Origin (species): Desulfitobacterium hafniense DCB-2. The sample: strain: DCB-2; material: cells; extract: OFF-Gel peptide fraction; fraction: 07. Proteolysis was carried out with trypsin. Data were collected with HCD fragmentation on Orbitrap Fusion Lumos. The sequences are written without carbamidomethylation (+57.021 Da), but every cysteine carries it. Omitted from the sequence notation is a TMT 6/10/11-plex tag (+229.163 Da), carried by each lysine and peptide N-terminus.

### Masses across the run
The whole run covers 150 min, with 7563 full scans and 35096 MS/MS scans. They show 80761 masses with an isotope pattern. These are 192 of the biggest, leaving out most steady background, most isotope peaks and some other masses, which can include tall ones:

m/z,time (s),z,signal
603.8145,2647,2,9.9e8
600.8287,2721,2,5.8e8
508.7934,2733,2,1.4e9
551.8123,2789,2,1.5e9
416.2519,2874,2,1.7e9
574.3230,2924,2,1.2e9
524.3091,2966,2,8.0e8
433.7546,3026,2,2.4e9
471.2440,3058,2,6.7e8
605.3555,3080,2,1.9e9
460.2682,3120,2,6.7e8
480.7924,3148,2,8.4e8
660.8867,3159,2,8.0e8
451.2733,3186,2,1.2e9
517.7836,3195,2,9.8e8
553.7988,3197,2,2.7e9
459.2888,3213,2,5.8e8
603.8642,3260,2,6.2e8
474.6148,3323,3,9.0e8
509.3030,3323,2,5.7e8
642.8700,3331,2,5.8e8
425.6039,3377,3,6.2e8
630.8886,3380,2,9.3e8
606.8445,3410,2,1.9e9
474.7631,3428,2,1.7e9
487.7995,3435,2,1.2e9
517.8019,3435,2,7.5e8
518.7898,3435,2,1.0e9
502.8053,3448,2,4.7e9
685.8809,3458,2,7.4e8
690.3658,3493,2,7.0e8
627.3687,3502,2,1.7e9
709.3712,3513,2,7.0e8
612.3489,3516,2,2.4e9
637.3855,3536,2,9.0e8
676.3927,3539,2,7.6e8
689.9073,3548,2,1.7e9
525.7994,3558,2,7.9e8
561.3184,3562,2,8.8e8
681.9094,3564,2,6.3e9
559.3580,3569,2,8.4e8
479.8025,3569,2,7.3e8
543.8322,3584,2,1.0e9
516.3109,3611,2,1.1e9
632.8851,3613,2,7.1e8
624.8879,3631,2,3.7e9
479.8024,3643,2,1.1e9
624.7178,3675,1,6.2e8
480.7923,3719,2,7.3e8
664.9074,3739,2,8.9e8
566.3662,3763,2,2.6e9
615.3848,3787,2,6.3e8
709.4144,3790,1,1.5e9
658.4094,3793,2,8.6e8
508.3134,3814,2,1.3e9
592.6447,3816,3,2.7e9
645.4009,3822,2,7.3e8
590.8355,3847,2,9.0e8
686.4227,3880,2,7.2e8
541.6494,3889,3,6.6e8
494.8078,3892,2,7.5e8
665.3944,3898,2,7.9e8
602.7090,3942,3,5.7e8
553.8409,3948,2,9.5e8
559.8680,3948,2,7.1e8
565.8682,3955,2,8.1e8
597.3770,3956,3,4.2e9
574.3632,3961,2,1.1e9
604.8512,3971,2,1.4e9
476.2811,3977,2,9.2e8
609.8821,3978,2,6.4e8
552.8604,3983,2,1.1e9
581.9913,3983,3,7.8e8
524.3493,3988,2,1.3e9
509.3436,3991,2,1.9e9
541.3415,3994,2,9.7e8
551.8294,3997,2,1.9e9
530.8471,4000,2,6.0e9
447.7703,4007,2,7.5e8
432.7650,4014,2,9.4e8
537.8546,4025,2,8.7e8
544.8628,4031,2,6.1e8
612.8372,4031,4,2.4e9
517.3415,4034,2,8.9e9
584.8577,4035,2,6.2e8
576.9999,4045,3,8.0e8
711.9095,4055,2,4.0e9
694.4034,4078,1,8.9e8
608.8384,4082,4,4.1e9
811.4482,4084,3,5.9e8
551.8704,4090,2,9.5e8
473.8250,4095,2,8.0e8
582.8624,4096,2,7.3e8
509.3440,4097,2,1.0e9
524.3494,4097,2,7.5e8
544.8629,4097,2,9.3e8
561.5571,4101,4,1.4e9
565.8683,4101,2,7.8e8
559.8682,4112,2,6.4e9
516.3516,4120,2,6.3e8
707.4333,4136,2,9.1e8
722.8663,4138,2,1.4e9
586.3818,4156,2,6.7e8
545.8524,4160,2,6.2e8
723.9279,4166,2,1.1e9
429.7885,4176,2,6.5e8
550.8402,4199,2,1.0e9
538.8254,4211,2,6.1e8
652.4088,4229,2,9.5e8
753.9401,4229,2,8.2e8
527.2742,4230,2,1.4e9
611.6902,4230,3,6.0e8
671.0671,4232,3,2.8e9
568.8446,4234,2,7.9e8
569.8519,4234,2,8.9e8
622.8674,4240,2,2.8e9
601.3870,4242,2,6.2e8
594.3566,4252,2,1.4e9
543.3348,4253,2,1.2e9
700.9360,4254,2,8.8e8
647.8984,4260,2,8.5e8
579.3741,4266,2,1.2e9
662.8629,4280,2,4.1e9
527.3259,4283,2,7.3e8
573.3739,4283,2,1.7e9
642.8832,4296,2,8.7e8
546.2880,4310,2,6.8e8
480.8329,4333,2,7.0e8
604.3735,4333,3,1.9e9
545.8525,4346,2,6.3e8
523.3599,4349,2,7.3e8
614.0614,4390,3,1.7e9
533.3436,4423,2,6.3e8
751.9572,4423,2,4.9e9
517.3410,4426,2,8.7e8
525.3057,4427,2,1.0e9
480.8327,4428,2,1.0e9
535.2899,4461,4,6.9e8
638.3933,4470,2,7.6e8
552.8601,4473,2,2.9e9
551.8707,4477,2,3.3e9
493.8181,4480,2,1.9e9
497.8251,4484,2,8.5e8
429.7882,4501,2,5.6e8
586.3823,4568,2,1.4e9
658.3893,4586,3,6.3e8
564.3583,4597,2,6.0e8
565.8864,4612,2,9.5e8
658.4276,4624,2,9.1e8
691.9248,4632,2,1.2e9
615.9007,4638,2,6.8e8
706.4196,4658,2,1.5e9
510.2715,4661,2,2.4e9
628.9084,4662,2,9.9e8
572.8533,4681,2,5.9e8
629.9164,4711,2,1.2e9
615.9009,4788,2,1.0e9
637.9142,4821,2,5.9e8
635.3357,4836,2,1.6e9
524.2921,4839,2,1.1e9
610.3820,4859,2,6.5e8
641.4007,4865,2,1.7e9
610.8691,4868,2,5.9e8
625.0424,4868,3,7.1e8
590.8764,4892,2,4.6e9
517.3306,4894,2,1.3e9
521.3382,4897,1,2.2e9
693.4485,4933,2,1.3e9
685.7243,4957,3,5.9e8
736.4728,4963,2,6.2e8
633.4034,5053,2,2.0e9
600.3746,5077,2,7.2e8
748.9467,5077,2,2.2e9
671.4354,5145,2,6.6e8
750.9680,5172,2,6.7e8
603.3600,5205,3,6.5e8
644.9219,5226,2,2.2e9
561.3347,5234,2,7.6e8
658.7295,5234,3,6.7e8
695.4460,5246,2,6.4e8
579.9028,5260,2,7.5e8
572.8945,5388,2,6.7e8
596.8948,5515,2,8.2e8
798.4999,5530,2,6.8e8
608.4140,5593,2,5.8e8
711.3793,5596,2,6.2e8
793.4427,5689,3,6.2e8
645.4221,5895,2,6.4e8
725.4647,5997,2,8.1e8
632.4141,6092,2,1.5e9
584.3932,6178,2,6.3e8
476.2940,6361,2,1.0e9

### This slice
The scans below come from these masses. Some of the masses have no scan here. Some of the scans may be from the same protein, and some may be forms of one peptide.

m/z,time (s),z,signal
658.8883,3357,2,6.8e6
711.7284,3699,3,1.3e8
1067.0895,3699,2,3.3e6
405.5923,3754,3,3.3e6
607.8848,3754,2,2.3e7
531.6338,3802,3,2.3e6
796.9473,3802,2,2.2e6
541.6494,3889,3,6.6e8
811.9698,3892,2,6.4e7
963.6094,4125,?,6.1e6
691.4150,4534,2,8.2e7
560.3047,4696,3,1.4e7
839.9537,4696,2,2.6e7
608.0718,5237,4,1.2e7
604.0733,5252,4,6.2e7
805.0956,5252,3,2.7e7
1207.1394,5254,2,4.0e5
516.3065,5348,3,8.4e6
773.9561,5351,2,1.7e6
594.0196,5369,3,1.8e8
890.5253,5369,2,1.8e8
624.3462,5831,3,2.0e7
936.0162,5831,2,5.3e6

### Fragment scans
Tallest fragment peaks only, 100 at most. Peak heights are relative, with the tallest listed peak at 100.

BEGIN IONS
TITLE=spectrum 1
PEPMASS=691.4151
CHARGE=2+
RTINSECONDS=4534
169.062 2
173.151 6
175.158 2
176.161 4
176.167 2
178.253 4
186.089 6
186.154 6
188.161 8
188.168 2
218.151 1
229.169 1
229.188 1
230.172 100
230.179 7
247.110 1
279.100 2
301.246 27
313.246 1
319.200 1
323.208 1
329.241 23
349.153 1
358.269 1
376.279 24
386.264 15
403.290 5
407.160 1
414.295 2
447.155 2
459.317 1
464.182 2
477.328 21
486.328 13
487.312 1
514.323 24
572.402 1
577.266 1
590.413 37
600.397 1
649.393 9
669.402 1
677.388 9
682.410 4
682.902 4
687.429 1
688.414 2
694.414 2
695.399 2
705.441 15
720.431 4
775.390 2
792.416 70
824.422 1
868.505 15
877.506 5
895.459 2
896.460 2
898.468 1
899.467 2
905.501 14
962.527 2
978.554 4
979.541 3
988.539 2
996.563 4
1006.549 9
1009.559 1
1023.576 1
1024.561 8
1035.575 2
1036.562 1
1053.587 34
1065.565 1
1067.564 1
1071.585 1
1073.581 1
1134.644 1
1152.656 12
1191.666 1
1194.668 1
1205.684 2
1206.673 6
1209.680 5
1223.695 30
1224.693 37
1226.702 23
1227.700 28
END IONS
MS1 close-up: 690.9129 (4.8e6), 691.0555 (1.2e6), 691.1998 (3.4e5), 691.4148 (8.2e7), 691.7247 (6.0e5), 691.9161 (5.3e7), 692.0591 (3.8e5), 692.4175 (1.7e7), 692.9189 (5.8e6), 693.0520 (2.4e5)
Fragment annotation: 376.279 [y1] | 477.328 [y2] | 590.413 [y3] | 705.441 [y4] | 868.505 [y5] | 996.563 [y6] | 1053.587 [y7] | 329.241 [b1] | 386.264 [b2] | 514.323 [b3] | 677.388 [b4] | 792.416 [b5] | 905.501 [b6] | 1006.549 [b7] | 459.317 [y2-H2O] | 572.402 [y3-H2O] | 687.429 [y4-H2O] | 688.414 [y4-NH3] | 978.554 [y6-H2O] | 979.541 [y6-NH3] | 1035.575 [y7-H2O] | 1036.562 [y7-NH3] | 775.390 [b5-NH3] | 988.539 [b7-H2O] | 301.246 [a1] | 358.269 [a2] | 486.328 [a3] | 649.393 [a4] | 877.506 [a6] | 682.410 [prec-H2O^2] | 682.902 [prec-NH3^2] | 186.089 [internal GQ] | 279.100 [internal YD] | 349.153 [internal GQY] | 407.160 [internal QYD] | 464.182 [internal GQYD] | 230.172 [intact tag]
Interpretation: VGQYDLTK
Est. probability: 0.99

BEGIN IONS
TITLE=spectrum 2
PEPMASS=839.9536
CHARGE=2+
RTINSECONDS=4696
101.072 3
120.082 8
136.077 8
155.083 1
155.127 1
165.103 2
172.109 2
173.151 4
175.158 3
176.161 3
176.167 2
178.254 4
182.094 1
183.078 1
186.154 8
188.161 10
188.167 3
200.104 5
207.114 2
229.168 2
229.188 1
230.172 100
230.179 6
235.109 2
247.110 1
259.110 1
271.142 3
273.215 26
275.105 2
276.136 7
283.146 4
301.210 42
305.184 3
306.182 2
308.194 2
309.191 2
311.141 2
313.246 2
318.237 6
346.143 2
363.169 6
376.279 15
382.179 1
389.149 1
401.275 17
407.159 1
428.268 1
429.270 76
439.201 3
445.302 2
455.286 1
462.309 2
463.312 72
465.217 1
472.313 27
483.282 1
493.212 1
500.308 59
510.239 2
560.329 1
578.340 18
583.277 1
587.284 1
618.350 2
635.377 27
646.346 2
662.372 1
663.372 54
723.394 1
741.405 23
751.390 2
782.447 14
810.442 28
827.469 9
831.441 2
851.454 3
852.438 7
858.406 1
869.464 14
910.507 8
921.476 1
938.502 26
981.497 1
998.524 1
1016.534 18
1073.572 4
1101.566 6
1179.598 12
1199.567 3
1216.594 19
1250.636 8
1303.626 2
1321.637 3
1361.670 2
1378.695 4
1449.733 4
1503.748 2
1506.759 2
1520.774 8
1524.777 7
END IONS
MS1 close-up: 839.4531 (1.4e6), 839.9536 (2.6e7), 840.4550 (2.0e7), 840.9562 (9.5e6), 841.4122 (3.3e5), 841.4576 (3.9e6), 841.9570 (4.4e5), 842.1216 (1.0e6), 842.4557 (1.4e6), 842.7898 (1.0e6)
Fragment annotation: 376.279 [y1] | 463.312 [y2] | 578.340 [y3] | 741.405 [y4] | 869.464 [y5] | 1016.534 [y6] | 1179.598 [y7] | 1250.636 [y8] | 1378.695 [y9] | 301.210 [b1] | 429.270 [b2] | 500.308 [b3] | 663.372 [b4] | 810.442 [b5] | 938.502 [b6] | 1101.566 [b7] | 1216.594 [b8] | 1303.626 [b9] | 445.302 [y2-H2O] | 560.329 [y3-H2O] | 723.394 [y4-H2O] | 851.454 [y5-H2O] | 852.438 [y5-NH3] | 998.524 [y6-H2O] | 1361.670 [y9-NH3] | 483.282 [b3-NH3] | 646.346 [b4-NH3] | 921.476 [b6-NH3] | 1199.567 [b8-NH3] | 273.215 [a1] | 401.275 [a2] | 472.313 [a3] | 635.377 [a4] | 782.447 [a5] | 910.507 [a6] | 1073.572 [a7] | 831.441 [prec-NH3^2] | 172.109 [internal QA-CO] | 200.104 [internal QA] | 207.114 [internal AY-CO] | 235.109 [internal AY] | 276.136 [internal FQ] | 283.146 [internal YF-CO] | 311.141 [internal YF] | 363.169 [internal QAY] | 382.179 [internal AYF] | 407.159 [internal QYD] | 439.201 [internal YFQ] | 510.239 [internal QAYF] | 101.072 [Q immonium] | 120.082 [F immonium] | 136.077 [Y immonium] | 230.172 [intact tag]
Interpretation: AQAYFQYDSK
Est. probability: 0.99

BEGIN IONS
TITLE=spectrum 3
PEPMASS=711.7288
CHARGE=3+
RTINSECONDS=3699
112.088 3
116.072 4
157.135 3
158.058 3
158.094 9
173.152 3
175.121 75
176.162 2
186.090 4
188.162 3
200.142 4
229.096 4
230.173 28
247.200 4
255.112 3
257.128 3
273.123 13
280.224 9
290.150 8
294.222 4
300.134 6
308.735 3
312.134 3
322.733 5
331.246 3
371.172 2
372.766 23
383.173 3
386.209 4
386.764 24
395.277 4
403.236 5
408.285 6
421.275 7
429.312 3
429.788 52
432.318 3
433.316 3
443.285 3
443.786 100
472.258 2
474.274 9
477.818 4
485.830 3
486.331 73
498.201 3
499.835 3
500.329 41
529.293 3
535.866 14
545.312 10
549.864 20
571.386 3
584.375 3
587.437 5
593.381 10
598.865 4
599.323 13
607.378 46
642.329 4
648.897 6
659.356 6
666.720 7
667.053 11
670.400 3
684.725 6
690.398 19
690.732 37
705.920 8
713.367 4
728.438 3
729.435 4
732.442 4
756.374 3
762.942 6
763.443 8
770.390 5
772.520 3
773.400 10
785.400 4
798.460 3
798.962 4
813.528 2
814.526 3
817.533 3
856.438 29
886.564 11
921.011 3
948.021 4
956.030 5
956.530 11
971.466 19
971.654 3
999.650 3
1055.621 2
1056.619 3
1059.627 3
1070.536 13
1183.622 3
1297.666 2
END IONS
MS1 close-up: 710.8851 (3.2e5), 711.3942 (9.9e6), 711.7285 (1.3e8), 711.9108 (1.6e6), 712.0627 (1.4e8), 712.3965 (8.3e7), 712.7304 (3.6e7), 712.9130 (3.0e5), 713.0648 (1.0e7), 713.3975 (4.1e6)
Fragment annotation: 175.121 [y1] | 290.150 [y2] | 403.236 [y3] | 474.274 [y4] | 545.312 [y5] | 659.356 [y6] | 773.400 [y7] | 587.437 [b1] | 294.222 [b1^2] | 322.733 [b2^2] | 772.520 [b3] | 386.764 [b3^2] | 886.564 [b4] | 443.786 [b4^2] | 999.650 [b5] | 500.329 [b5^2] | 549.864 [b6^2] | 607.378 [b7^2] | 158.094 [y1-NH3] | 273.123 [y2-NH3] | 386.209 [y3-NH3] | 642.329 [y6-NH3] | 756.374 [y7-NH3] | 856.438 [y8-CH4SO] | 971.466 [y9-CH4SO] | 1070.536 [y10-CH4SO] | 1183.622 [y11-CH4SO] | 1297.666 [y12-CH4SO] | 598.865 [b7-NH3^2] | 971.654 [a5] | 690.398 [prec-CH4SO^3] | 186.090 [internal GQ] | 229.096 [internal NN] | 257.128 [internal NAA] | 300.134 [internal GQN] | 371.172 [internal NNAA] | 112.088 [R-NH3 immonium] | 230.173 [intact tag] | 690.732 [prec-CH4SO^3 isotope]
Interpretation: KGQNIVDM(ox)NNAAIDR
Est. probability: 0.99

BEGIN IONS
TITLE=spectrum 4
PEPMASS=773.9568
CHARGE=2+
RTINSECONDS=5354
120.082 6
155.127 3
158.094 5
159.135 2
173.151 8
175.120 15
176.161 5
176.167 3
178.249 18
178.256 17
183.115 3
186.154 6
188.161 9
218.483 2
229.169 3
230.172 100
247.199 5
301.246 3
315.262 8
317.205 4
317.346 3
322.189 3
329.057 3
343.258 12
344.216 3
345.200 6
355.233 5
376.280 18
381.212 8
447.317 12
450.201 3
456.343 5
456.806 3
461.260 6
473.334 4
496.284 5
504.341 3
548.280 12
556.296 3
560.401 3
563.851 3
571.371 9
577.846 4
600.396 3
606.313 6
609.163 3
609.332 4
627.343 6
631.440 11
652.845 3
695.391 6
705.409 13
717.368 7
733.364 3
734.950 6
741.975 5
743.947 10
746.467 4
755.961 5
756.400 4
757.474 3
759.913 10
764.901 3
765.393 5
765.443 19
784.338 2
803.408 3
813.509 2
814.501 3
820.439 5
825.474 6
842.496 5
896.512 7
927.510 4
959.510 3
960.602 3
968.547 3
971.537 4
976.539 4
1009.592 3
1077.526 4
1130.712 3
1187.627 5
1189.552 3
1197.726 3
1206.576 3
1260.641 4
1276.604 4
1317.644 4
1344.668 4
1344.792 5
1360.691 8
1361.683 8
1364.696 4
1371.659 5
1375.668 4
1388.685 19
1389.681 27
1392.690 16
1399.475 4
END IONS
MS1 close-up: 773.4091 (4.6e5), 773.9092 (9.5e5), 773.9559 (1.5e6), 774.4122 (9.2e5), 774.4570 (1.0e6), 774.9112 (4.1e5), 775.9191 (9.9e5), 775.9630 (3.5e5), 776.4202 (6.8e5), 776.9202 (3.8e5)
Fragment annotation: 175.120 [y1] | 322.189 [y2] | 705.409 [y6] | 820.439 [y7] | 976.539 [y8] | 343.258 [b1] | 456.343 [b2] | 571.371 [b3] | 842.496 [b5] | 577.846 [b8^2] | 158.094 [y1-NH3] | 803.408 [y7-NH3] | 959.510 [y8-NH3] | 1187.627 [y10-NH3] | 825.474 [b5-NH3] | 896.512 [b6-NH3] | 1009.592 [b7-NH3] | 315.262 [a1] | 814.501 [a5] | 765.443 [prec-NH3^2] | 120.082 [F immonium] | 230.172 [intact tag]
Interpretation: LLDRDALQAFR
Est. probability: 0.99

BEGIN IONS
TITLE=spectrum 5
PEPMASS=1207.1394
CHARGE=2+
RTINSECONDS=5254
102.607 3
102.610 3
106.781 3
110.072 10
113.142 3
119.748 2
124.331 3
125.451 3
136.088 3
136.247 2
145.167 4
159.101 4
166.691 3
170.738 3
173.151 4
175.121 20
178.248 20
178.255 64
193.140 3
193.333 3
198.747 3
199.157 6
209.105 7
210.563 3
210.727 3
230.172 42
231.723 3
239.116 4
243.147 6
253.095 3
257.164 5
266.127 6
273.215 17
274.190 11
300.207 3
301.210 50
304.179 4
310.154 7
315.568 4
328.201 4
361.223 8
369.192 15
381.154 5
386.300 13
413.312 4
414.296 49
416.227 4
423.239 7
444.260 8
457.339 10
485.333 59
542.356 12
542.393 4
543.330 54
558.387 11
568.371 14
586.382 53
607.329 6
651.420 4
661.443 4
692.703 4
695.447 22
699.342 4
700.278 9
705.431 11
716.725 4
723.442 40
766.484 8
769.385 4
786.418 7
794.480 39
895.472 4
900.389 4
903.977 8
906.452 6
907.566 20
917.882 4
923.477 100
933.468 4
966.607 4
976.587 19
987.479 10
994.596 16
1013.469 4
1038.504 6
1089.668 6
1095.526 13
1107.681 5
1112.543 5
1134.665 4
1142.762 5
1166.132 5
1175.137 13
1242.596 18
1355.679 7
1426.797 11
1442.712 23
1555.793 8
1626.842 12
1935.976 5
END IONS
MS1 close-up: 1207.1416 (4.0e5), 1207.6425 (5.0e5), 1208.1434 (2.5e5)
Fragment annotation: 175.121 [y1] | 274.190 [y2] | 361.223 [y3] | 607.329 [y5] | 987.479 [y8] | 301.210 [b1] | 414.296 [b2] | 485.333 [b3] | 586.382 [b4] | 723.442 [b5] | 794.480 [b6] | 907.566 [b7] | 994.596 [b8] | 1107.681 [b9] | 1426.797 [b12] | 903.977 [b15^2] | 257.164 [y2-NH3] | 444.260 [y4-CH4SO] | 543.330 [y5-CH4SO] | 786.418 [y7-CH4SO] | 923.477 [y8-CH4SO] | 1038.504 [y9-CH4SO] | 1095.526 [y10-CH4SO] | 1242.596 [y11-CH4SO] | 1355.679 [y12-CH4SO] | 1442.712 [y13-CH4SO] | 1555.793 [y14-CH4SO] | 1626.842 [y15-CH4SO] | 1935.976 [y18-CH4SO] | 568.371 [b4-H2O] | 705.431 [b5-H2O] | 976.587 [b8-H2O] | 1089.668 [b9-H2O] | 895.472 [b15-NH3^2] | 273.215 [a1] | 386.300 [a2] | 457.339 [a3] | 558.387 [a4] | 695.447 [a5] | 766.484 [a6] | 966.607 [a8] | 1175.137 [prec-CH4SO^2] | 209.105 [internal HA] | 239.116 [internal TH] | 253.095 [internal DH] | 266.127 [internal HQ] | 310.154 [internal ATH] | 381.154 [internal DHQ] | 423.239 [internal LATH] | 110.072 [H immonium] | 230.172 [intact tag]
Interpretation: ALATHALSIFGDHQDVM(ox)SVR
Est. probability: 0.99

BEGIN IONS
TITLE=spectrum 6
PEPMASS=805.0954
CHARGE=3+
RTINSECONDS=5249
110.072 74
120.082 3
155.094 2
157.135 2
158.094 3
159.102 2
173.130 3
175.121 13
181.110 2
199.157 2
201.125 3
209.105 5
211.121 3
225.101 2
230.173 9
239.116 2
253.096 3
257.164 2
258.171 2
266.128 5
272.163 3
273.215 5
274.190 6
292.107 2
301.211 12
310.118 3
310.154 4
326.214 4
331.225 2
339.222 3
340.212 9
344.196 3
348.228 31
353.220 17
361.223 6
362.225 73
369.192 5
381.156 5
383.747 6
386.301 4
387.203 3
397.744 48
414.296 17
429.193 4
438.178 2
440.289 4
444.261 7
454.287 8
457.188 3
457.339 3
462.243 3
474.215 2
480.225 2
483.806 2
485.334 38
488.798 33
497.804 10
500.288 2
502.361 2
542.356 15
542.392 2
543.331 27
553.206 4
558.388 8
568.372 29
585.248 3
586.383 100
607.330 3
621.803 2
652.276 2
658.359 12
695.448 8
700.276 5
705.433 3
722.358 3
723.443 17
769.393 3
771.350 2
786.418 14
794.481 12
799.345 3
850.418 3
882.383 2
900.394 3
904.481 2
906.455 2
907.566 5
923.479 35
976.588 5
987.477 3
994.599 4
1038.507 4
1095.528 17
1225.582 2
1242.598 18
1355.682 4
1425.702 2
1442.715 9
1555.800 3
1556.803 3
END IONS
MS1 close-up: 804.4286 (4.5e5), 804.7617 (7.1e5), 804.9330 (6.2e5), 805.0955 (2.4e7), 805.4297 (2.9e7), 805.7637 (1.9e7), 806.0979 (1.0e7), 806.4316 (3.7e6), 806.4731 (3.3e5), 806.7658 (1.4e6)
The same neutral mass as scan 5, in a different charge state and at about the same time. Recurring here: that scan's b6, b7, b8, y1, y2, y3, y5 and y8.
Fragment annotation: 175.121 [y1] | 274.190 [y2] | 361.223 [y3] | 607.330 [y5] | 722.358 [y6] | 850.418 [y7] | 987.477 [y8] | 301.211 [b1] | 414.296 [b2] | 485.334 [b3] | 586.383 [b4] | 723.443 [b5] | 362.225 [b5^2] | 794.481 [b6] | 397.744 [b6^2] | 907.566 [b7] | 454.287 [b7^2] | 994.599 [b8] | 497.804 [b8^2] | 158.094 [y1-NH3] | 257.164 [y2-NH3] | 344.196 [y3-NH3] | 444.261 [y4-CH4SO] | 543.331 [y5-CH4SO] | 658.359 [y6-CH4SO] | 786.418 [y7-CH4SO] | 923.479 [y8-CH4SO] | 1038.507 [y9-CH4SO] | 1095.528 [y10-CH4SO] | 1242.598 [y11-CH4SO] | 1355.682 [y12-CH4SO] | 1442.715 [y13-CH4SO] | 1555.800 [y14-CH4SO] | 568.372 [b4-H2O] | 705.433 [b5-H2O] | 353.220 [b5-H2O^2] | 976.588 [b8-H2O] | 488.798 [b8-H2O^2] | 273.215 [a1] | 386.301 [a2] | 457.339 [a3] | 558.388 [a4] | 695.448 [a5] | 173.130 [internal LS-CO] | 181.110 [internal HA-CO] | 201.125 [internal LS] | 209.105 [internal HA] | 211.121 [internal TH-CO] | 225.101 [internal DH-CO] | 239.116 [internal TH] | 253.096 [internal DH] | 266.128 [internal HQ] | 272.163 [internal ALS] | 310.118 [internal GDH] | 310.154 [internal ATH] | 381.156 [internal DHQ] | 438.178 [internal GDHQ] | 457.188 [internal FGDH] | 480.225 [internal HQDV] | 110.072 [H immonium] | 120.082 [F immonium] | 230.173 [intact tag] | 1556.803 [y14-CH4SO isotope]
Interpretation: ALATHALSIFGDHQDVM(ox)SVR
Est. probability: 0.99

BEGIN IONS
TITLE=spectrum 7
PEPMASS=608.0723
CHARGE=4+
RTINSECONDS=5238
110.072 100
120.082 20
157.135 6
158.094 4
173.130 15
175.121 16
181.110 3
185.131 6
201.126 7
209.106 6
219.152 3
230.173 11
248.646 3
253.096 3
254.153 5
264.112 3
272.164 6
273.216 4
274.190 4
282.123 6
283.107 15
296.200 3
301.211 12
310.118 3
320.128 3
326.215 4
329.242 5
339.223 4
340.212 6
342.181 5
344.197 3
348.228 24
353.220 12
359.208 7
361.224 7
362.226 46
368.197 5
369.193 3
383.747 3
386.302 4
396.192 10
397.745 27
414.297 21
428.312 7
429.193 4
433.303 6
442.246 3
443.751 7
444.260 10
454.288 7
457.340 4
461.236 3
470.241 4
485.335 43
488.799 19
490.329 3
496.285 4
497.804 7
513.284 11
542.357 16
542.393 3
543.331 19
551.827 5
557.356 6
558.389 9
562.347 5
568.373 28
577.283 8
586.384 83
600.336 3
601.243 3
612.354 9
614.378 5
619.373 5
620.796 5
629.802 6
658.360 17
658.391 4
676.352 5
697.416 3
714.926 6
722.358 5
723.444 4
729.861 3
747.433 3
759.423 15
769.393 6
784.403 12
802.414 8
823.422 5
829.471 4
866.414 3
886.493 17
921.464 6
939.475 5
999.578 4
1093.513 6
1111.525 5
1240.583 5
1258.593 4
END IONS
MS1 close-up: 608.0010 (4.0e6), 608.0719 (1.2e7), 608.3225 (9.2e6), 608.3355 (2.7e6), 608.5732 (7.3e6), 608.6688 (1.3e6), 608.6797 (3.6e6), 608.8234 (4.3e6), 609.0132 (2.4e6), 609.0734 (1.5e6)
Against scan 6, this peptide measures about 16.00 Da heavier. Recurring here: scan 6's b5, b5^2, b6^2, b7^2, b8^2, y1, y2 and y3. Moved by the same mass: that scan's y7 to 866.414.
Fragment annotation: 175.121 [y1] | 274.190 [y2] | 361.224 [y3] | 866.414 [y7] | 301.211 [b1] | 414.297 [b2] | 485.335 [b3] | 586.384 [b4] | 723.444 [b5] | 362.226 [b5^2] | 397.745 [b6^2] | 454.288 [b7^2] | 497.804 [b8^2] | 158.094 [y1-NH3] | 344.197 [y3-NH3] | 568.373 [b4-H2O] | 353.220 [b5-H2O^2] | 488.799 [b8-H2O^2] | 273.216 [a1] | 386.302 [a2] | 457.340 [a3] | 558.389 [a4] | 157.135 [internal LA-CO] | 173.130 [internal LS-CO] | 181.110 [internal HA-CO] | 185.131 [internal LA] | 201.126 [internal LS] | 209.106 [internal HA] | 253.096 [internal DH] | 254.153 [internal ALS-H2O] | 272.164 [internal ALS] | 310.118 [internal GDH] | 320.128 [internal FGD] | 110.072 [H immonium] | 120.082 [F immonium] | 230.173 [intact tag]
Interpretation: ALATHALSIFGDHQDVM(diox)SVR
Est. probability: 0.85
Close rivals: another sequence or form [0.15]

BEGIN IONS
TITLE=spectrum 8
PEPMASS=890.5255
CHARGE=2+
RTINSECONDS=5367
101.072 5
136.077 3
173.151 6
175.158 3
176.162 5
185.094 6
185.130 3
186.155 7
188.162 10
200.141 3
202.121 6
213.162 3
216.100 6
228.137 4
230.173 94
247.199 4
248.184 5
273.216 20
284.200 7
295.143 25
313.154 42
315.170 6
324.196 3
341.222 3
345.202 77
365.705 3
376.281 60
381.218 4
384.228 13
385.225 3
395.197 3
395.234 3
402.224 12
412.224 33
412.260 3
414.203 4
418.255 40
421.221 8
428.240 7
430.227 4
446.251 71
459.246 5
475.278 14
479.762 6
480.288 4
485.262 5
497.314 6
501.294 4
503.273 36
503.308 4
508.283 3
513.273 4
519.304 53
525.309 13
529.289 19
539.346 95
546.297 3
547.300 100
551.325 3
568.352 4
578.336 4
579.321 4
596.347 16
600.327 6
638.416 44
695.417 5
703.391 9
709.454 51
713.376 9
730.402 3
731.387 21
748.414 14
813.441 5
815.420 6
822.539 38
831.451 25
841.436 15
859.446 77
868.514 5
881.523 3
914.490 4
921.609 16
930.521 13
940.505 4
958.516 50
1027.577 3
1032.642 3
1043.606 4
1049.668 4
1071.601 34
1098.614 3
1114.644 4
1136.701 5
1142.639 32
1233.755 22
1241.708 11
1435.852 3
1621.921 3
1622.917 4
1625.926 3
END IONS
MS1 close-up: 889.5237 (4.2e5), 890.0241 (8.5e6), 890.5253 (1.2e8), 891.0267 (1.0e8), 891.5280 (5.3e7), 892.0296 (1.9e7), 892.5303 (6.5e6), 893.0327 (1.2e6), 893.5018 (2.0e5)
Fragment annotation: 376.281 [y1] | 539.346 [y2] | 638.416 [y3] | 709.454 [y4] | 822.539 [y5] | 921.609 [y6] | 1049.668 [y7] | 1136.701 [y8] | 1233.755 [y9] | 1435.852 [y11] | 345.202 [b1] | 446.251 [b2] | 547.300 [b3] | 731.387 [b5] | 859.446 [b6] | 958.516 [b7] | 1071.601 [b8] | 1142.639 [b9] | 1241.708 [b10] | 1032.642 [y7-NH3] | 428.240 [b2-H2O] | 529.289 [b3-H2O] | 713.376 [b5-H2O] | 841.436 [b6-H2O] | 940.505 [b7-H2O] | 418.255 [a2] | 519.304 [a3] | 703.391 [a5] | 831.451 [a6] | 930.521 [a7] | 1043.606 [a8] | 1114.644 [a9] | 881.523 [prec-H2O^2] | 185.094 [internal PS] | 185.130 [internal LA] | 200.141 [internal QV-CO] | 213.162 [internal VL] | 216.100 [internal SQ] | 228.137 [internal QV] | 284.200 [internal VLA] | 295.143 [internal PSQ-H2O] | 313.154 [internal PSQ] | 315.170 [internal SQV] | 341.222 [internal QVL] | 412.224 [internal PSQV] | 412.260 [internal QVLA] | 414.203 [internal TPSQ] | 525.309 [internal PSQVL] | 596.347 [internal PSQVLA] | 101.072 [Q immonium] | 136.077 [Y immonium] | 230.173 [intact tag]
Interpretation: DTTPSQVLAVYK
Est. probability: 0.99

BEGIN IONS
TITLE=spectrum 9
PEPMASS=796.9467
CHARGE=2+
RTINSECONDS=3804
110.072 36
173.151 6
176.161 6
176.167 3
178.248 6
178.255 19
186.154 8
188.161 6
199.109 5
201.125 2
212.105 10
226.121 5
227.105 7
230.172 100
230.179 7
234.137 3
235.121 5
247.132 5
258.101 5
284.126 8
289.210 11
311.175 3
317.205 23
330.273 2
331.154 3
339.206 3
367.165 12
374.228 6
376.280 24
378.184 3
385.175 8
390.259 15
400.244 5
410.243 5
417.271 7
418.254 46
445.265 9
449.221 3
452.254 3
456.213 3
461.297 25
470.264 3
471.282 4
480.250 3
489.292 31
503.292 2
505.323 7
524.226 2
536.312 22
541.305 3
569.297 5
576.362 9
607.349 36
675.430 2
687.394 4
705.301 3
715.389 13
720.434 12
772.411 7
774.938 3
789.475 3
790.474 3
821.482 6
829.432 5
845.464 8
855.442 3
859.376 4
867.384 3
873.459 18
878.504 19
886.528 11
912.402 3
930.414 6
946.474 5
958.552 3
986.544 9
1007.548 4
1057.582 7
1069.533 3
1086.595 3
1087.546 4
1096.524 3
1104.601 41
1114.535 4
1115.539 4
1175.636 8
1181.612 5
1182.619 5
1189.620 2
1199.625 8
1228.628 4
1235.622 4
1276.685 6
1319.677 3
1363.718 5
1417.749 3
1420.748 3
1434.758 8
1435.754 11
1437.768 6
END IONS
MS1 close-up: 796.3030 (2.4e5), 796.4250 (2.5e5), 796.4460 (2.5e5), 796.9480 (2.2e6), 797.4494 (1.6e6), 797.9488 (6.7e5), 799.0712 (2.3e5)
Fragment annotation: 376.280 [y1] | 536.312 [y2] | 607.349 [y3] | 720.434 [y4] | 821.482 [y5] | 878.504 [y6] | 1007.548 [y7] | 1104.601 [y8] | 1175.636 [y9] | 1276.685 [y10] | 317.205 [b1] | 418.254 [b2] | 489.292 [b3] | 715.389 [b5] | 772.411 [b6] | 873.459 [b7] | 986.544 [b8] | 1057.582 [b9] | 1086.595 [y8-H2O] | 400.244 [b2-H2O] | 471.282 [b3-H2O] | 855.442 [b7-H2O] | 289.210 [a1] | 390.259 [a2] | 461.297 [a3] | 687.394 [a5] | 845.464 [a7] | 958.552 [a8] | 199.109 [internal PE-CO] | 227.105 [internal PE] | 284.126 [internal PEG] | 385.175 [internal PEGT] | 569.297 [internal PEGTIA] | 230.172 [intact tag]
Interpretation: STAPEGTIACK
Est. probability: 0.99

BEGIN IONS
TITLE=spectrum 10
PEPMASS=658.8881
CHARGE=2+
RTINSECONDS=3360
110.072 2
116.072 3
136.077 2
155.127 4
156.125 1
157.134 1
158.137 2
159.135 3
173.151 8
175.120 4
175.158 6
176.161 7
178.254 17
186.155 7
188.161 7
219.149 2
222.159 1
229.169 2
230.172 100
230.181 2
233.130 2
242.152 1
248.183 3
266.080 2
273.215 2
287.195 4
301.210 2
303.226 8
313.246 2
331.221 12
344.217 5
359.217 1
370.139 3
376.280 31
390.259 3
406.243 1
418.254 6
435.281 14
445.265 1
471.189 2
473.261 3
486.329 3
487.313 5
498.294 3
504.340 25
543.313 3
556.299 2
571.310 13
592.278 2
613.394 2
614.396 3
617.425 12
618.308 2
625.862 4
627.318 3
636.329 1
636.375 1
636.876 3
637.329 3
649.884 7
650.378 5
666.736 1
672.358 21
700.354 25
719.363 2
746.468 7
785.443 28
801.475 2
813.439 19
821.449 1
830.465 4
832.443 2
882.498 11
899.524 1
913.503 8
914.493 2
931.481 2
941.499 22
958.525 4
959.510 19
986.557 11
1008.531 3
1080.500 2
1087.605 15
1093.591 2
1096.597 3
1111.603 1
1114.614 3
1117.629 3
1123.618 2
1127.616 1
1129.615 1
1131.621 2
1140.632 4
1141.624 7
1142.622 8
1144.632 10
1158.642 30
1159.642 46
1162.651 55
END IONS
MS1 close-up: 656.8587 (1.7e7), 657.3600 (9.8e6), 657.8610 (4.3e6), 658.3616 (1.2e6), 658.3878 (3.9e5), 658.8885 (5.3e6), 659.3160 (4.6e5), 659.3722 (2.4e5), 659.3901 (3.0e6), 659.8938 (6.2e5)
Fragment annotation: 376.280 [y1] | 504.340 [y2] | 617.425 [y3] | 746.468 [y4] | 899.524 [y5] | 986.557 [y6] | 331.221 [b1] | 418.254 [b2] | 571.310 [b3] | 700.354 [b4] | 813.439 [b5] | 941.499 [b6] | 486.329 [y2-H2O] | 487.313 [y2-NH3] | 882.498 [y5-NH3] | 303.226 [a1] | 390.259 [a2] | 543.313 [a3] | 672.358 [a4] | 785.443 [a5] | 913.503 [a6] | 649.884 [prec-H2O^2] | 650.378 [prec-NH3^2] | 370.139 [internal SH(ox)E] | 110.072 [H immonium] | 230.172 [intact tag]
Interpretation: TSH(ox)EIQK
Est. probability: 0.90

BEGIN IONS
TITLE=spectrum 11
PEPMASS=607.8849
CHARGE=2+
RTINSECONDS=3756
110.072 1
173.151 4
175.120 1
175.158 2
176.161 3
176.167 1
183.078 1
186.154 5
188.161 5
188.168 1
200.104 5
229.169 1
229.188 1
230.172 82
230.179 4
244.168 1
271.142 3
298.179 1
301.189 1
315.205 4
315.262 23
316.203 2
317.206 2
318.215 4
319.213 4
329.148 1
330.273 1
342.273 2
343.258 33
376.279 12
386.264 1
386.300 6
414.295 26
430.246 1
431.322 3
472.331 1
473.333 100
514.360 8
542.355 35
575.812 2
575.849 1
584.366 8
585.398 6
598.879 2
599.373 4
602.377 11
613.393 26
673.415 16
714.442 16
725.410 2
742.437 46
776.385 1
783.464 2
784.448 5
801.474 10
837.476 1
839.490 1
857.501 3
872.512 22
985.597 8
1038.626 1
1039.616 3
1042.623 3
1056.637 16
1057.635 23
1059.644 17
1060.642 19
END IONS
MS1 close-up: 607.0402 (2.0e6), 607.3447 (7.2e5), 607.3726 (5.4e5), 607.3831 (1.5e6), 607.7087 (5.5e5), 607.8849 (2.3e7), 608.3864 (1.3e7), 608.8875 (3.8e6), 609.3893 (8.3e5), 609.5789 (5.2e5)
Fragment annotation: 376.279 [y1] | 473.333 [y2] | 602.377 [y3] | 673.415 [y4] | 801.474 [y5] | 872.512 [y6] | 343.258 [b1] | 414.295 [b2] | 542.355 [b3] | 613.393 [b4] | 742.437 [b5] | 839.490 [b6] | 584.366 [y3-H2O] | 783.464 [y5-H2O] | 784.448 [y5-NH3] | 725.410 [b5-NH3] | 315.262 [a1] | 386.300 [a2] | 514.360 [a3] | 585.398 [a4] | 714.442 [a5] | 598.879 [prec-H2O^2] | 599.373 [prec-NH3^2] | 200.104 [internal AQ] | 271.142 [internal AQA] | 329.148 [internal QAE] | 230.172 [intact tag]
Interpretation: LAQAEPK
Est. probability: 0.99

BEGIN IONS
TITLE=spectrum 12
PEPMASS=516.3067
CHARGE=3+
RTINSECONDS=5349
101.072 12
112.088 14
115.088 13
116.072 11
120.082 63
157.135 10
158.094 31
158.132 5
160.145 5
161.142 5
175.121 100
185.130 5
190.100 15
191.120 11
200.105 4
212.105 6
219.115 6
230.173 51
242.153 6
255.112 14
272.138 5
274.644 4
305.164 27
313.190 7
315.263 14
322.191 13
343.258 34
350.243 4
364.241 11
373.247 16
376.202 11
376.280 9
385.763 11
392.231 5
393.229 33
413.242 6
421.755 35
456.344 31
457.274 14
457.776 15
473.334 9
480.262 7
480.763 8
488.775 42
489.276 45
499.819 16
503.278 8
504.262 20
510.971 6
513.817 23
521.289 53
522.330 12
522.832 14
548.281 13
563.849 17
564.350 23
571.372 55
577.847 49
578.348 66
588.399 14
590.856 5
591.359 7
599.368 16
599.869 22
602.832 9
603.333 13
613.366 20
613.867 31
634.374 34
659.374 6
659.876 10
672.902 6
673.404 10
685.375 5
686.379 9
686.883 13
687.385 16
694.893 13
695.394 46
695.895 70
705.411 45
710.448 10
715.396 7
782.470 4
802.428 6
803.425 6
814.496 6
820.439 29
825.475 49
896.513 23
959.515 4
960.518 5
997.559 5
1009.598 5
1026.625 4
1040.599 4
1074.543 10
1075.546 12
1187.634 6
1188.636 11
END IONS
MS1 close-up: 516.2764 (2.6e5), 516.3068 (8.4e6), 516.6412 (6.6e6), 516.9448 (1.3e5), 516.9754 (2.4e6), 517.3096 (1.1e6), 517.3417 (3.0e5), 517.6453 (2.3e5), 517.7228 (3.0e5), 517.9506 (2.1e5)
Same neutral mass as scan 4, in a different charge state and at about the same time. Shared peaks include that scan's b1, b2, b3, b8^2, y1, y2, y6 and y7.
Fragment annotation: 175.121 [y1] | 322.191 [y2] | 393.229 [y3] | 521.289 [y4] | 634.374 [y5] | 705.411 [y6] | 820.439 [y7] | 488.775 [y8^2] | 602.832 [y10^2] | 343.258 [b1] | 456.344 [b2] | 571.372 [b3] | 364.241 [b4^2] | 421.755 [b5^2] | 457.274 [b6^2] | 1026.625 [b7] | 513.817 [b7^2] | 577.847 [b8^2] | 613.366 [b9^2] | 158.094 [y1-NH3] | 305.164 [y2-NH3] | 376.202 [y3-NH3] | 503.278 [y4-H2O] | 504.262 [y4-NH3] | 802.428 [y7-H2O] | 959.515 [y8-NH3] | 480.262 [y8-NH3^2] | 1074.543 [y9-NH3] | 1187.634 [y10-NH3] | 710.448 [b4-NH3] | 825.475 [b5-NH3] | 413.242 [b5-NH3^2] | 896.513 [b6-NH3] | 1009.598 [b7-NH3] | 315.263 [a1] | 157.135 [internal AL-CO] | 185.130 [internal AL] | 191.120 [internal AF-CO] | 200.105 [internal QA] | 219.115 [internal AF] | 242.153 [internal LQ] | 272.138 [internal DR] | 313.190 [internal ALQ] | 101.072 [Q immonium] | 112.088 [R-NH3 immonium] | 120.082 [F immonium] | 230.173 [intact tag] | 457.776 [b6^2 isotope] | 480.763 [y8-NH3^2 isotope] | 489.276 [y8^2 isotope] | 578.348 [b8^2 isotope] | 603.333 [y10^2 isotope] | 1075.546 [y9-NH3 isotope]
Interpretation: LLDRDALQAFR
Est. probability: 0.99

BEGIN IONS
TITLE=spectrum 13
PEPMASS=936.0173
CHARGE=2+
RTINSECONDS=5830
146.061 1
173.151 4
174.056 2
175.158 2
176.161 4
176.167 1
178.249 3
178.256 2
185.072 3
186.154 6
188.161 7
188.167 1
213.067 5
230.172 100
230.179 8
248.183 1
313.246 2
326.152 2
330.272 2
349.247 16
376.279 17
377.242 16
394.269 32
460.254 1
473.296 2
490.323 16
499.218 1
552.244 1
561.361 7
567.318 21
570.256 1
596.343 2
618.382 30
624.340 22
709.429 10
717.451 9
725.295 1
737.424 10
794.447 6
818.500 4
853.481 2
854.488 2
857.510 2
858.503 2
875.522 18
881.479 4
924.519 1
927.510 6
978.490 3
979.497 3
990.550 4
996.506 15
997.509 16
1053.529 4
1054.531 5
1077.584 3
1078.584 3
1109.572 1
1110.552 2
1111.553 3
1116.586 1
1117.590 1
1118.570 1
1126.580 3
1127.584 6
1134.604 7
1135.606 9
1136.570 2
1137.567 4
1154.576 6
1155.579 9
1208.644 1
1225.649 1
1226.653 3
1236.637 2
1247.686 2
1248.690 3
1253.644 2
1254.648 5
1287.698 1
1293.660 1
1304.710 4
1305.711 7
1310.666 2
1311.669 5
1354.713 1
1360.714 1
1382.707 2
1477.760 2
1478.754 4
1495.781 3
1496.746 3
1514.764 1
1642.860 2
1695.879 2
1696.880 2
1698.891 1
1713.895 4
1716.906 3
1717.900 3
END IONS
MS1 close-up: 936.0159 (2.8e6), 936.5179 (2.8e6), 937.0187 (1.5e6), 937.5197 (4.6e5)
Fragment annotation: 376.279 [y1] | 490.323 [y2] | 561.361 [y3] | 618.382 [y4] | 717.451 [y5] | 818.500 [y6] | 875.522 [y7] | 990.550 [y8] | 1077.584 [y9] | 1134.604 [y10] | 1247.686 [y11] | 1304.710 [y12] | 377.242 [b1] | 567.318 [b2] | 624.340 [b3] | 737.424 [b4] | 794.447 [b5] | 881.479 [b6] | 996.506 [b7] | 1053.529 [b8] | 1154.576 [b9] | 1253.644 [b10] | 1310.666 [b11] | 473.296 [y2-NH3] | 857.510 [y7-H2O] | 858.503 [y7-NH3] | 1116.586 [y10-H2O] | 1477.760 [y13-NH3] | 978.490 [b7-H2O] | 1136.570 [b9-H2O] | 349.247 [a1] | 596.343 [a3] | 709.429 [a4] | 853.481 [a6] | 1126.580 [a9] | 1225.649 [a10] | 230.172 [intact tag] | 854.488 [a6 isotope] | 979.497 [b7-H2O isotope] | 997.509 [b7 isotope] | 1078.584 [y9 isotope] | 1117.590 [y10-H2O isotope] | 1135.606 [y10 isotope] | 1248.690 [y11 isotope]
Interpretation: FW(kyn)GLGSDGTVGANK
Est. probability: 0.90

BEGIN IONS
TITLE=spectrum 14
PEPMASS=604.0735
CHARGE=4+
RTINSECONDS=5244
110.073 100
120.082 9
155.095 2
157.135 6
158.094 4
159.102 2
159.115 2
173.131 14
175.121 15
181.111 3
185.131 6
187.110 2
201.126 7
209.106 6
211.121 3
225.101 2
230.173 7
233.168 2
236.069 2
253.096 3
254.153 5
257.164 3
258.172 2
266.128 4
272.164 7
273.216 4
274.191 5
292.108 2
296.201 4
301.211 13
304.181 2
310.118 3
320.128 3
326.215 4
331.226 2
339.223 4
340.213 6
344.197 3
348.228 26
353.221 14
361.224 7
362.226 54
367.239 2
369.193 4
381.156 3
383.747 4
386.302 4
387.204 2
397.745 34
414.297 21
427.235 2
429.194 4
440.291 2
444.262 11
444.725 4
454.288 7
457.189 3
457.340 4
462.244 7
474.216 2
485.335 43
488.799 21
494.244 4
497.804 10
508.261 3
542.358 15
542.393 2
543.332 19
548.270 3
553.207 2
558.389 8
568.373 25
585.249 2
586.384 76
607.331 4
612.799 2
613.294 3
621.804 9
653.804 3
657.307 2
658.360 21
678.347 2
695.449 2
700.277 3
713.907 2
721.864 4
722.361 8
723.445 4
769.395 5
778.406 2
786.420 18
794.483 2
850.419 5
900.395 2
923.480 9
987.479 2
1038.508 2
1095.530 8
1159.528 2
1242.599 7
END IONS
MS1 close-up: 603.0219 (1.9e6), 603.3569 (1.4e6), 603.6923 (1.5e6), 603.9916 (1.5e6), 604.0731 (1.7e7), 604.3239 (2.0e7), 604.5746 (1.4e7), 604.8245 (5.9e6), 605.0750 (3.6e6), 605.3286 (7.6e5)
Same neutral mass as scan 6, in a different charge state and at about the same time. Recurring here: that scan's b8^2, y1, y2, y3, y5, y6, y7 and y8.
Fragment annotation: 175.121 [y1] | 274.191 [y2] | 361.224 [y3] | 508.261 [y4] | 607.331 [y5] | 722.361 [y6] | 850.419 [y7] | 987.479 [y8] | 494.244 [y8^2] | 1159.528 [y10] | 653.804 [y11^2] | 301.211 [b1] | 414.297 [b2] | 485.335 [b3] | 586.384 [b4] | 723.445 [b5] | 362.226 [b5^2] | 794.483 [b6] | 397.745 [b6^2] | 454.288 [b7^2] | 497.804 [b8^2] | 713.907 [b12^2] | 158.094 [y1-NH3] | 257.164 [y2-NH3] | 344.197 [y3-NH3] | 444.262 [y4-CH4SO] | 543.332 [y5-CH4SO] | 658.360 [y6-CH4SO] | 786.420 [y7-CH4SO] | 923.480 [y8-CH4SO] | 462.244 [y8-CH4SO^2] | 1038.508 [y9-CH4SO] | 1095.530 [y10-CH4SO] | 1242.599 [y11-CH4SO] | 621.804 [y11-CH4SO^2] | 568.373 [b4-H2O] | 353.221 [b5-H2O^2] | 488.799 [b8-H2O^2] | 273.216 [a1] | 386.302 [a2] | 457.340 [a3] | 558.389 [a4] | 695.449 [a5] | 157.135 [internal LA-CO] | 159.115 [internal SV-CO] | 173.131 [internal LS-CO] | 181.111 [internal HA-CO] | 185.131 [internal LA] | 187.110 [internal SV] | 201.126 [internal LS] | 209.106 [internal HA] | 225.101 [internal DH-CO] | 253.096 [internal DH] | 254.153 [internal ALS-H2O] | 266.128 [internal HQ] | 272.164 [internal ALS] | 310.118 [internal GDH] | 320.128 [internal FGD] | 381.156 [internal DHQ] | 457.189 [internal FGDH] | 110.073 [H immonium] | 120.082 [F immonium] | 230.173 [intact tag]
Interpretation: ALATHALSIFGDHQDVM(ox)SVR
Est. probability: 0.99

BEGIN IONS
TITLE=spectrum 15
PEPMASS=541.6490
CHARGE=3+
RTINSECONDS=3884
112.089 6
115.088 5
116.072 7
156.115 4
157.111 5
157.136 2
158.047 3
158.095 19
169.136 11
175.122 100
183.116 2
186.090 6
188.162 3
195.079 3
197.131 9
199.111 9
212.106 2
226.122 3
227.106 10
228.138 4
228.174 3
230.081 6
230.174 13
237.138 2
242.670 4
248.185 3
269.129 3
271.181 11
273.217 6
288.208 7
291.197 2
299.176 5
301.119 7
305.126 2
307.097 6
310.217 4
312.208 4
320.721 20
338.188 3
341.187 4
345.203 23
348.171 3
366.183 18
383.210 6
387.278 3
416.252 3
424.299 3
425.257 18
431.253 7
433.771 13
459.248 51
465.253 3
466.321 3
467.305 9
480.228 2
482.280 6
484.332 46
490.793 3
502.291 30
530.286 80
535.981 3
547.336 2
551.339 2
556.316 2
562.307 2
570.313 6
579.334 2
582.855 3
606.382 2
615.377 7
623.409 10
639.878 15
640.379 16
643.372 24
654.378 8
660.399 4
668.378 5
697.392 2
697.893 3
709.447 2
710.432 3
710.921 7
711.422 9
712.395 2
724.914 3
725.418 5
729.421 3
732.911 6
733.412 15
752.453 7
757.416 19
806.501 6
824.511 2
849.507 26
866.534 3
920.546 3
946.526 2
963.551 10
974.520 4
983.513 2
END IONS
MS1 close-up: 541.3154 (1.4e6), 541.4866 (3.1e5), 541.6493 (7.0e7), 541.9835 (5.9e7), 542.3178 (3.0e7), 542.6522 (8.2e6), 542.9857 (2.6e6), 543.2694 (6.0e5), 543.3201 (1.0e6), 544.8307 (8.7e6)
Fragment annotation: 175.122 [y1] | 288.208 [y2] | 387.278 [y3] | 484.332 [y4] | 242.670 [y4^2] | 320.721 [y5^2] | 866.534 [y7] | 433.771 [y7^2] | 490.793 [y8^2] | 547.336 [y9^2] | 582.855 [y10^2] | 639.878 [y11^2] | 345.203 [b1] | 459.248 [b2] | 530.286 [b3] | 643.372 [b4] | 757.416 [b5] | 983.513 [b7] | 570.313 [b8^2] | 668.378 [b10^2] | 724.914 [b11^2] | 157.111 [y1-H2O] | 158.095 [y1-NH3] | 271.181 [y2-NH3] | 466.321 [y4-H2O] | 467.305 [y4-NH3] | 623.409 [y5-NH3] | 312.208 [y5-NH3^2] | 752.453 [y6-NH3] | 849.507 [y7-NH3] | 425.257 [y7-NH3^2] | 963.551 [y8-NH3] | 482.280 [y8-NH3^2] | 431.253 [a2] | 502.291 [a3] | 615.377 [a4] | 729.421 [a5] | 535.981 [prec-NH3^3] | 169.136 [internal PV-CO] | 186.090 [internal NA] | 197.131 [internal PV] | 199.111 [internal PE-CO] | 212.106 [internal NP] | 227.106 [internal PE] | 228.138 [internal LN] | 299.176 [internal NAL] | 310.217 [internal PVL] | 383.210 [internal PER] | 579.334 [internal PERPV] | 112.089 [R-NH3 immonium] | 230.174 [intact tag] | 640.379 [y11^2 isotope] | 725.418 [b11^2 isotope]
Interpretation: DNALNPERPVLR
Est. probability: 0.99

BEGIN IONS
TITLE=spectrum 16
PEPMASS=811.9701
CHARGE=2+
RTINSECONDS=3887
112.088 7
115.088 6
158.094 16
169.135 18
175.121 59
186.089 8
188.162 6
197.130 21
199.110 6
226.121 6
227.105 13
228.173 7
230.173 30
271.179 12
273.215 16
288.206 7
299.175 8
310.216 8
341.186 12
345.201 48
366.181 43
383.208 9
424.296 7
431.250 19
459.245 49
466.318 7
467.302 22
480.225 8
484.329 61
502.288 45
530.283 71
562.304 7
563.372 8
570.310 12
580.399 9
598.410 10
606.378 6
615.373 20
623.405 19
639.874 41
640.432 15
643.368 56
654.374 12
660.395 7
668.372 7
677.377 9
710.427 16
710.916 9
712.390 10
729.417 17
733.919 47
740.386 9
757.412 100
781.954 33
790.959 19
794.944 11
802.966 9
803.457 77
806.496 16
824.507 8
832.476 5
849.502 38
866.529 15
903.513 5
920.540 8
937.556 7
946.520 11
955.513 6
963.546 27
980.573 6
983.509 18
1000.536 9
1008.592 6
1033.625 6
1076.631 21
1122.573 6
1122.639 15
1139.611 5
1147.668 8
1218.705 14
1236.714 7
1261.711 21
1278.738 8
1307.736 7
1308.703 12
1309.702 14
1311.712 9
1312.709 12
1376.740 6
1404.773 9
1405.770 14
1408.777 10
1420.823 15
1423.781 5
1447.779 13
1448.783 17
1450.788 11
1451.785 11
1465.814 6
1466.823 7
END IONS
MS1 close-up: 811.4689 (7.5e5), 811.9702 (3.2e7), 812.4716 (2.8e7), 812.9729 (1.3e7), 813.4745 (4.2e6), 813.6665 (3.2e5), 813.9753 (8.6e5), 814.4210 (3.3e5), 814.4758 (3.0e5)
The same neutral mass as scan 15, at another charge and at about the same time. Recurring here: scan 15's b7, b8^2, b10^2, y1, y2, y4, y7 and y11^2.
Fragment annotation: 175.121 [y1] | 288.206 [y2] | 484.329 [y4] | 640.432 [y5] | 866.529 [y7] | 980.573 [y8] | 1278.738 [y11] | 639.874 [y11^2] | 345.201 [b1] | 459.245 [b2] | 530.283 [b3] | 643.368 [b4] | 757.412 [b5] | 983.509 [b7] | 1139.611 [b8] | 570.310 [b8^2] | 668.372 [b10^2] | 158.094 [y1-NH3] | 271.179 [y2-NH3] | 466.318 [y4-H2O] | 467.302 [y4-NH3] | 623.405 [y5-NH3] | 849.502 [y7-NH3] | 963.546 [y8-NH3] | 1076.631 [y9-NH3] | 1147.668 [y10-NH3] | 1261.711 [y11-NH3] | 740.386 [b5-NH3] | 431.250 [a2] | 502.288 [a3] | 615.373 [a4] | 729.417 [a5] | 955.513 [a7] | 802.966 [prec-H2O^2] | 803.457 [prec-NH3^2] | 169.135 [internal PV-CO] | 186.089 [internal NA] | 197.130 [internal PV] | 199.110 [internal PE-CO] | 227.105 [internal PE] | 299.175 [internal NAL] | 310.216 [internal PVL] | 383.208 [internal PER] | 112.088 [R-NH3 immonium] | 230.173 [intact tag]
Interpretation: DNALNPERPVLR
Est. probability: 0.99

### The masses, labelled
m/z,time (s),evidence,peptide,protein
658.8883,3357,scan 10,TSH(ox)EIQK,Pyruvate:ferredoxin oxidoreductase (B8FY18)
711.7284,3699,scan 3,KGQNIVDM(ox)NNAAIDR,Pyruvate:ferredoxin oxidoreductase (B8FY18)
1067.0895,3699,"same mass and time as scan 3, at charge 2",KGQNIVDM(ox)NNAAIDR,Pyruvate:ferredoxin oxidoreductase (B8FY18)
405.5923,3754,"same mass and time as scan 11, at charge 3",LAQAEPK,Pyruvate:ferredoxin oxidoreductase (B8FY18)
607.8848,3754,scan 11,LAQAEPK,Pyruvate:ferredoxin oxidoreductase (B8FY18)
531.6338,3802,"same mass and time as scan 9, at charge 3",STAPEGTIACK,Pyruvate:ferredoxin oxidoreductase (B8FY18)
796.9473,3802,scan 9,STAPEGTIACK,Pyruvate:ferredoxin oxidoreductase (B8FY18)
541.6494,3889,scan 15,DNALNPERPVLR,Pyruvate:ferredoxin oxidoreductase (B8FY18)
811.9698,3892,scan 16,DNALNPERPVLR,Pyruvate:ferredoxin oxidoreductase (B8FY18)
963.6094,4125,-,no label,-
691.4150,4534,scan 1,VGQYDLTK,Pyruvate:ferredoxin oxidoreductase (B8FY18)
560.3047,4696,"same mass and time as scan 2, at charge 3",AQAYFQYDSK,Pyruvate:ferredoxin oxidoreductase (B8FY18)
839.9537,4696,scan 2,AQAYFQYDSK,Pyruvate:ferredoxin oxidoreductase (B8FY18)
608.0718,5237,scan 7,ALATHALSIFGDHQDVM(diox)SVR,Pyruvate:ferredoxin oxidoreductase (B8FY18)
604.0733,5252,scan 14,ALATHALSIFGDHQDVM(ox)SVR,Pyruvate:ferredoxin oxidoreductase (B8FY18)
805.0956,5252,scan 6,ALATHALSIFGDHQDVM(ox)SVR,Pyruvate:ferredoxin oxidoreductase (B8FY18)
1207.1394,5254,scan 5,ALATHALSIFGDHQDVM(ox)SVR,Pyruvate:ferredoxin oxidoreductase (B8FY18)
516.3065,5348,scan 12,LLDRDALQAFR,Pyruvate:ferredoxin oxidoreductase (B8FY18)
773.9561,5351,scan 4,LLDRDALQAFR,Pyruvate:ferredoxin oxidoreductase (B8FY18)
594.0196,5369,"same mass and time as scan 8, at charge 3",DTTPSQVLAVYK,Pyruvate:ferredoxin oxidoreductase (B8FY18)
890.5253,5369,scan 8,DTTPSQVLAVYK,Pyruvate:ferredoxin oxidoreductase (B8FY18)
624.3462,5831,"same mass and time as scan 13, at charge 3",FW(kyn)GLGSDGTVGANK,Pyruvate:ferredoxin oxidoreductase (B8FY18)
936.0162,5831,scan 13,FW(kyn)GLGSDGTVGANK,Pyruvate:ferredoxin oxidoreductase (B8FY18)

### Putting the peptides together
- Scans 1, 2, 3, 4, 5, 6, 7, 8, 9, 10, 11, 12, 13, 14, 15 and 16: 11 peptides of Pyruvate:ferredoxin oxidoreductase (Dhaf_0054, B8FY18). These scans cover residues 114-133, 175-181, 193-215, 367-378, 380-386, 409-433, 447-456, 493-500 and 591-605 of its 1176 residues.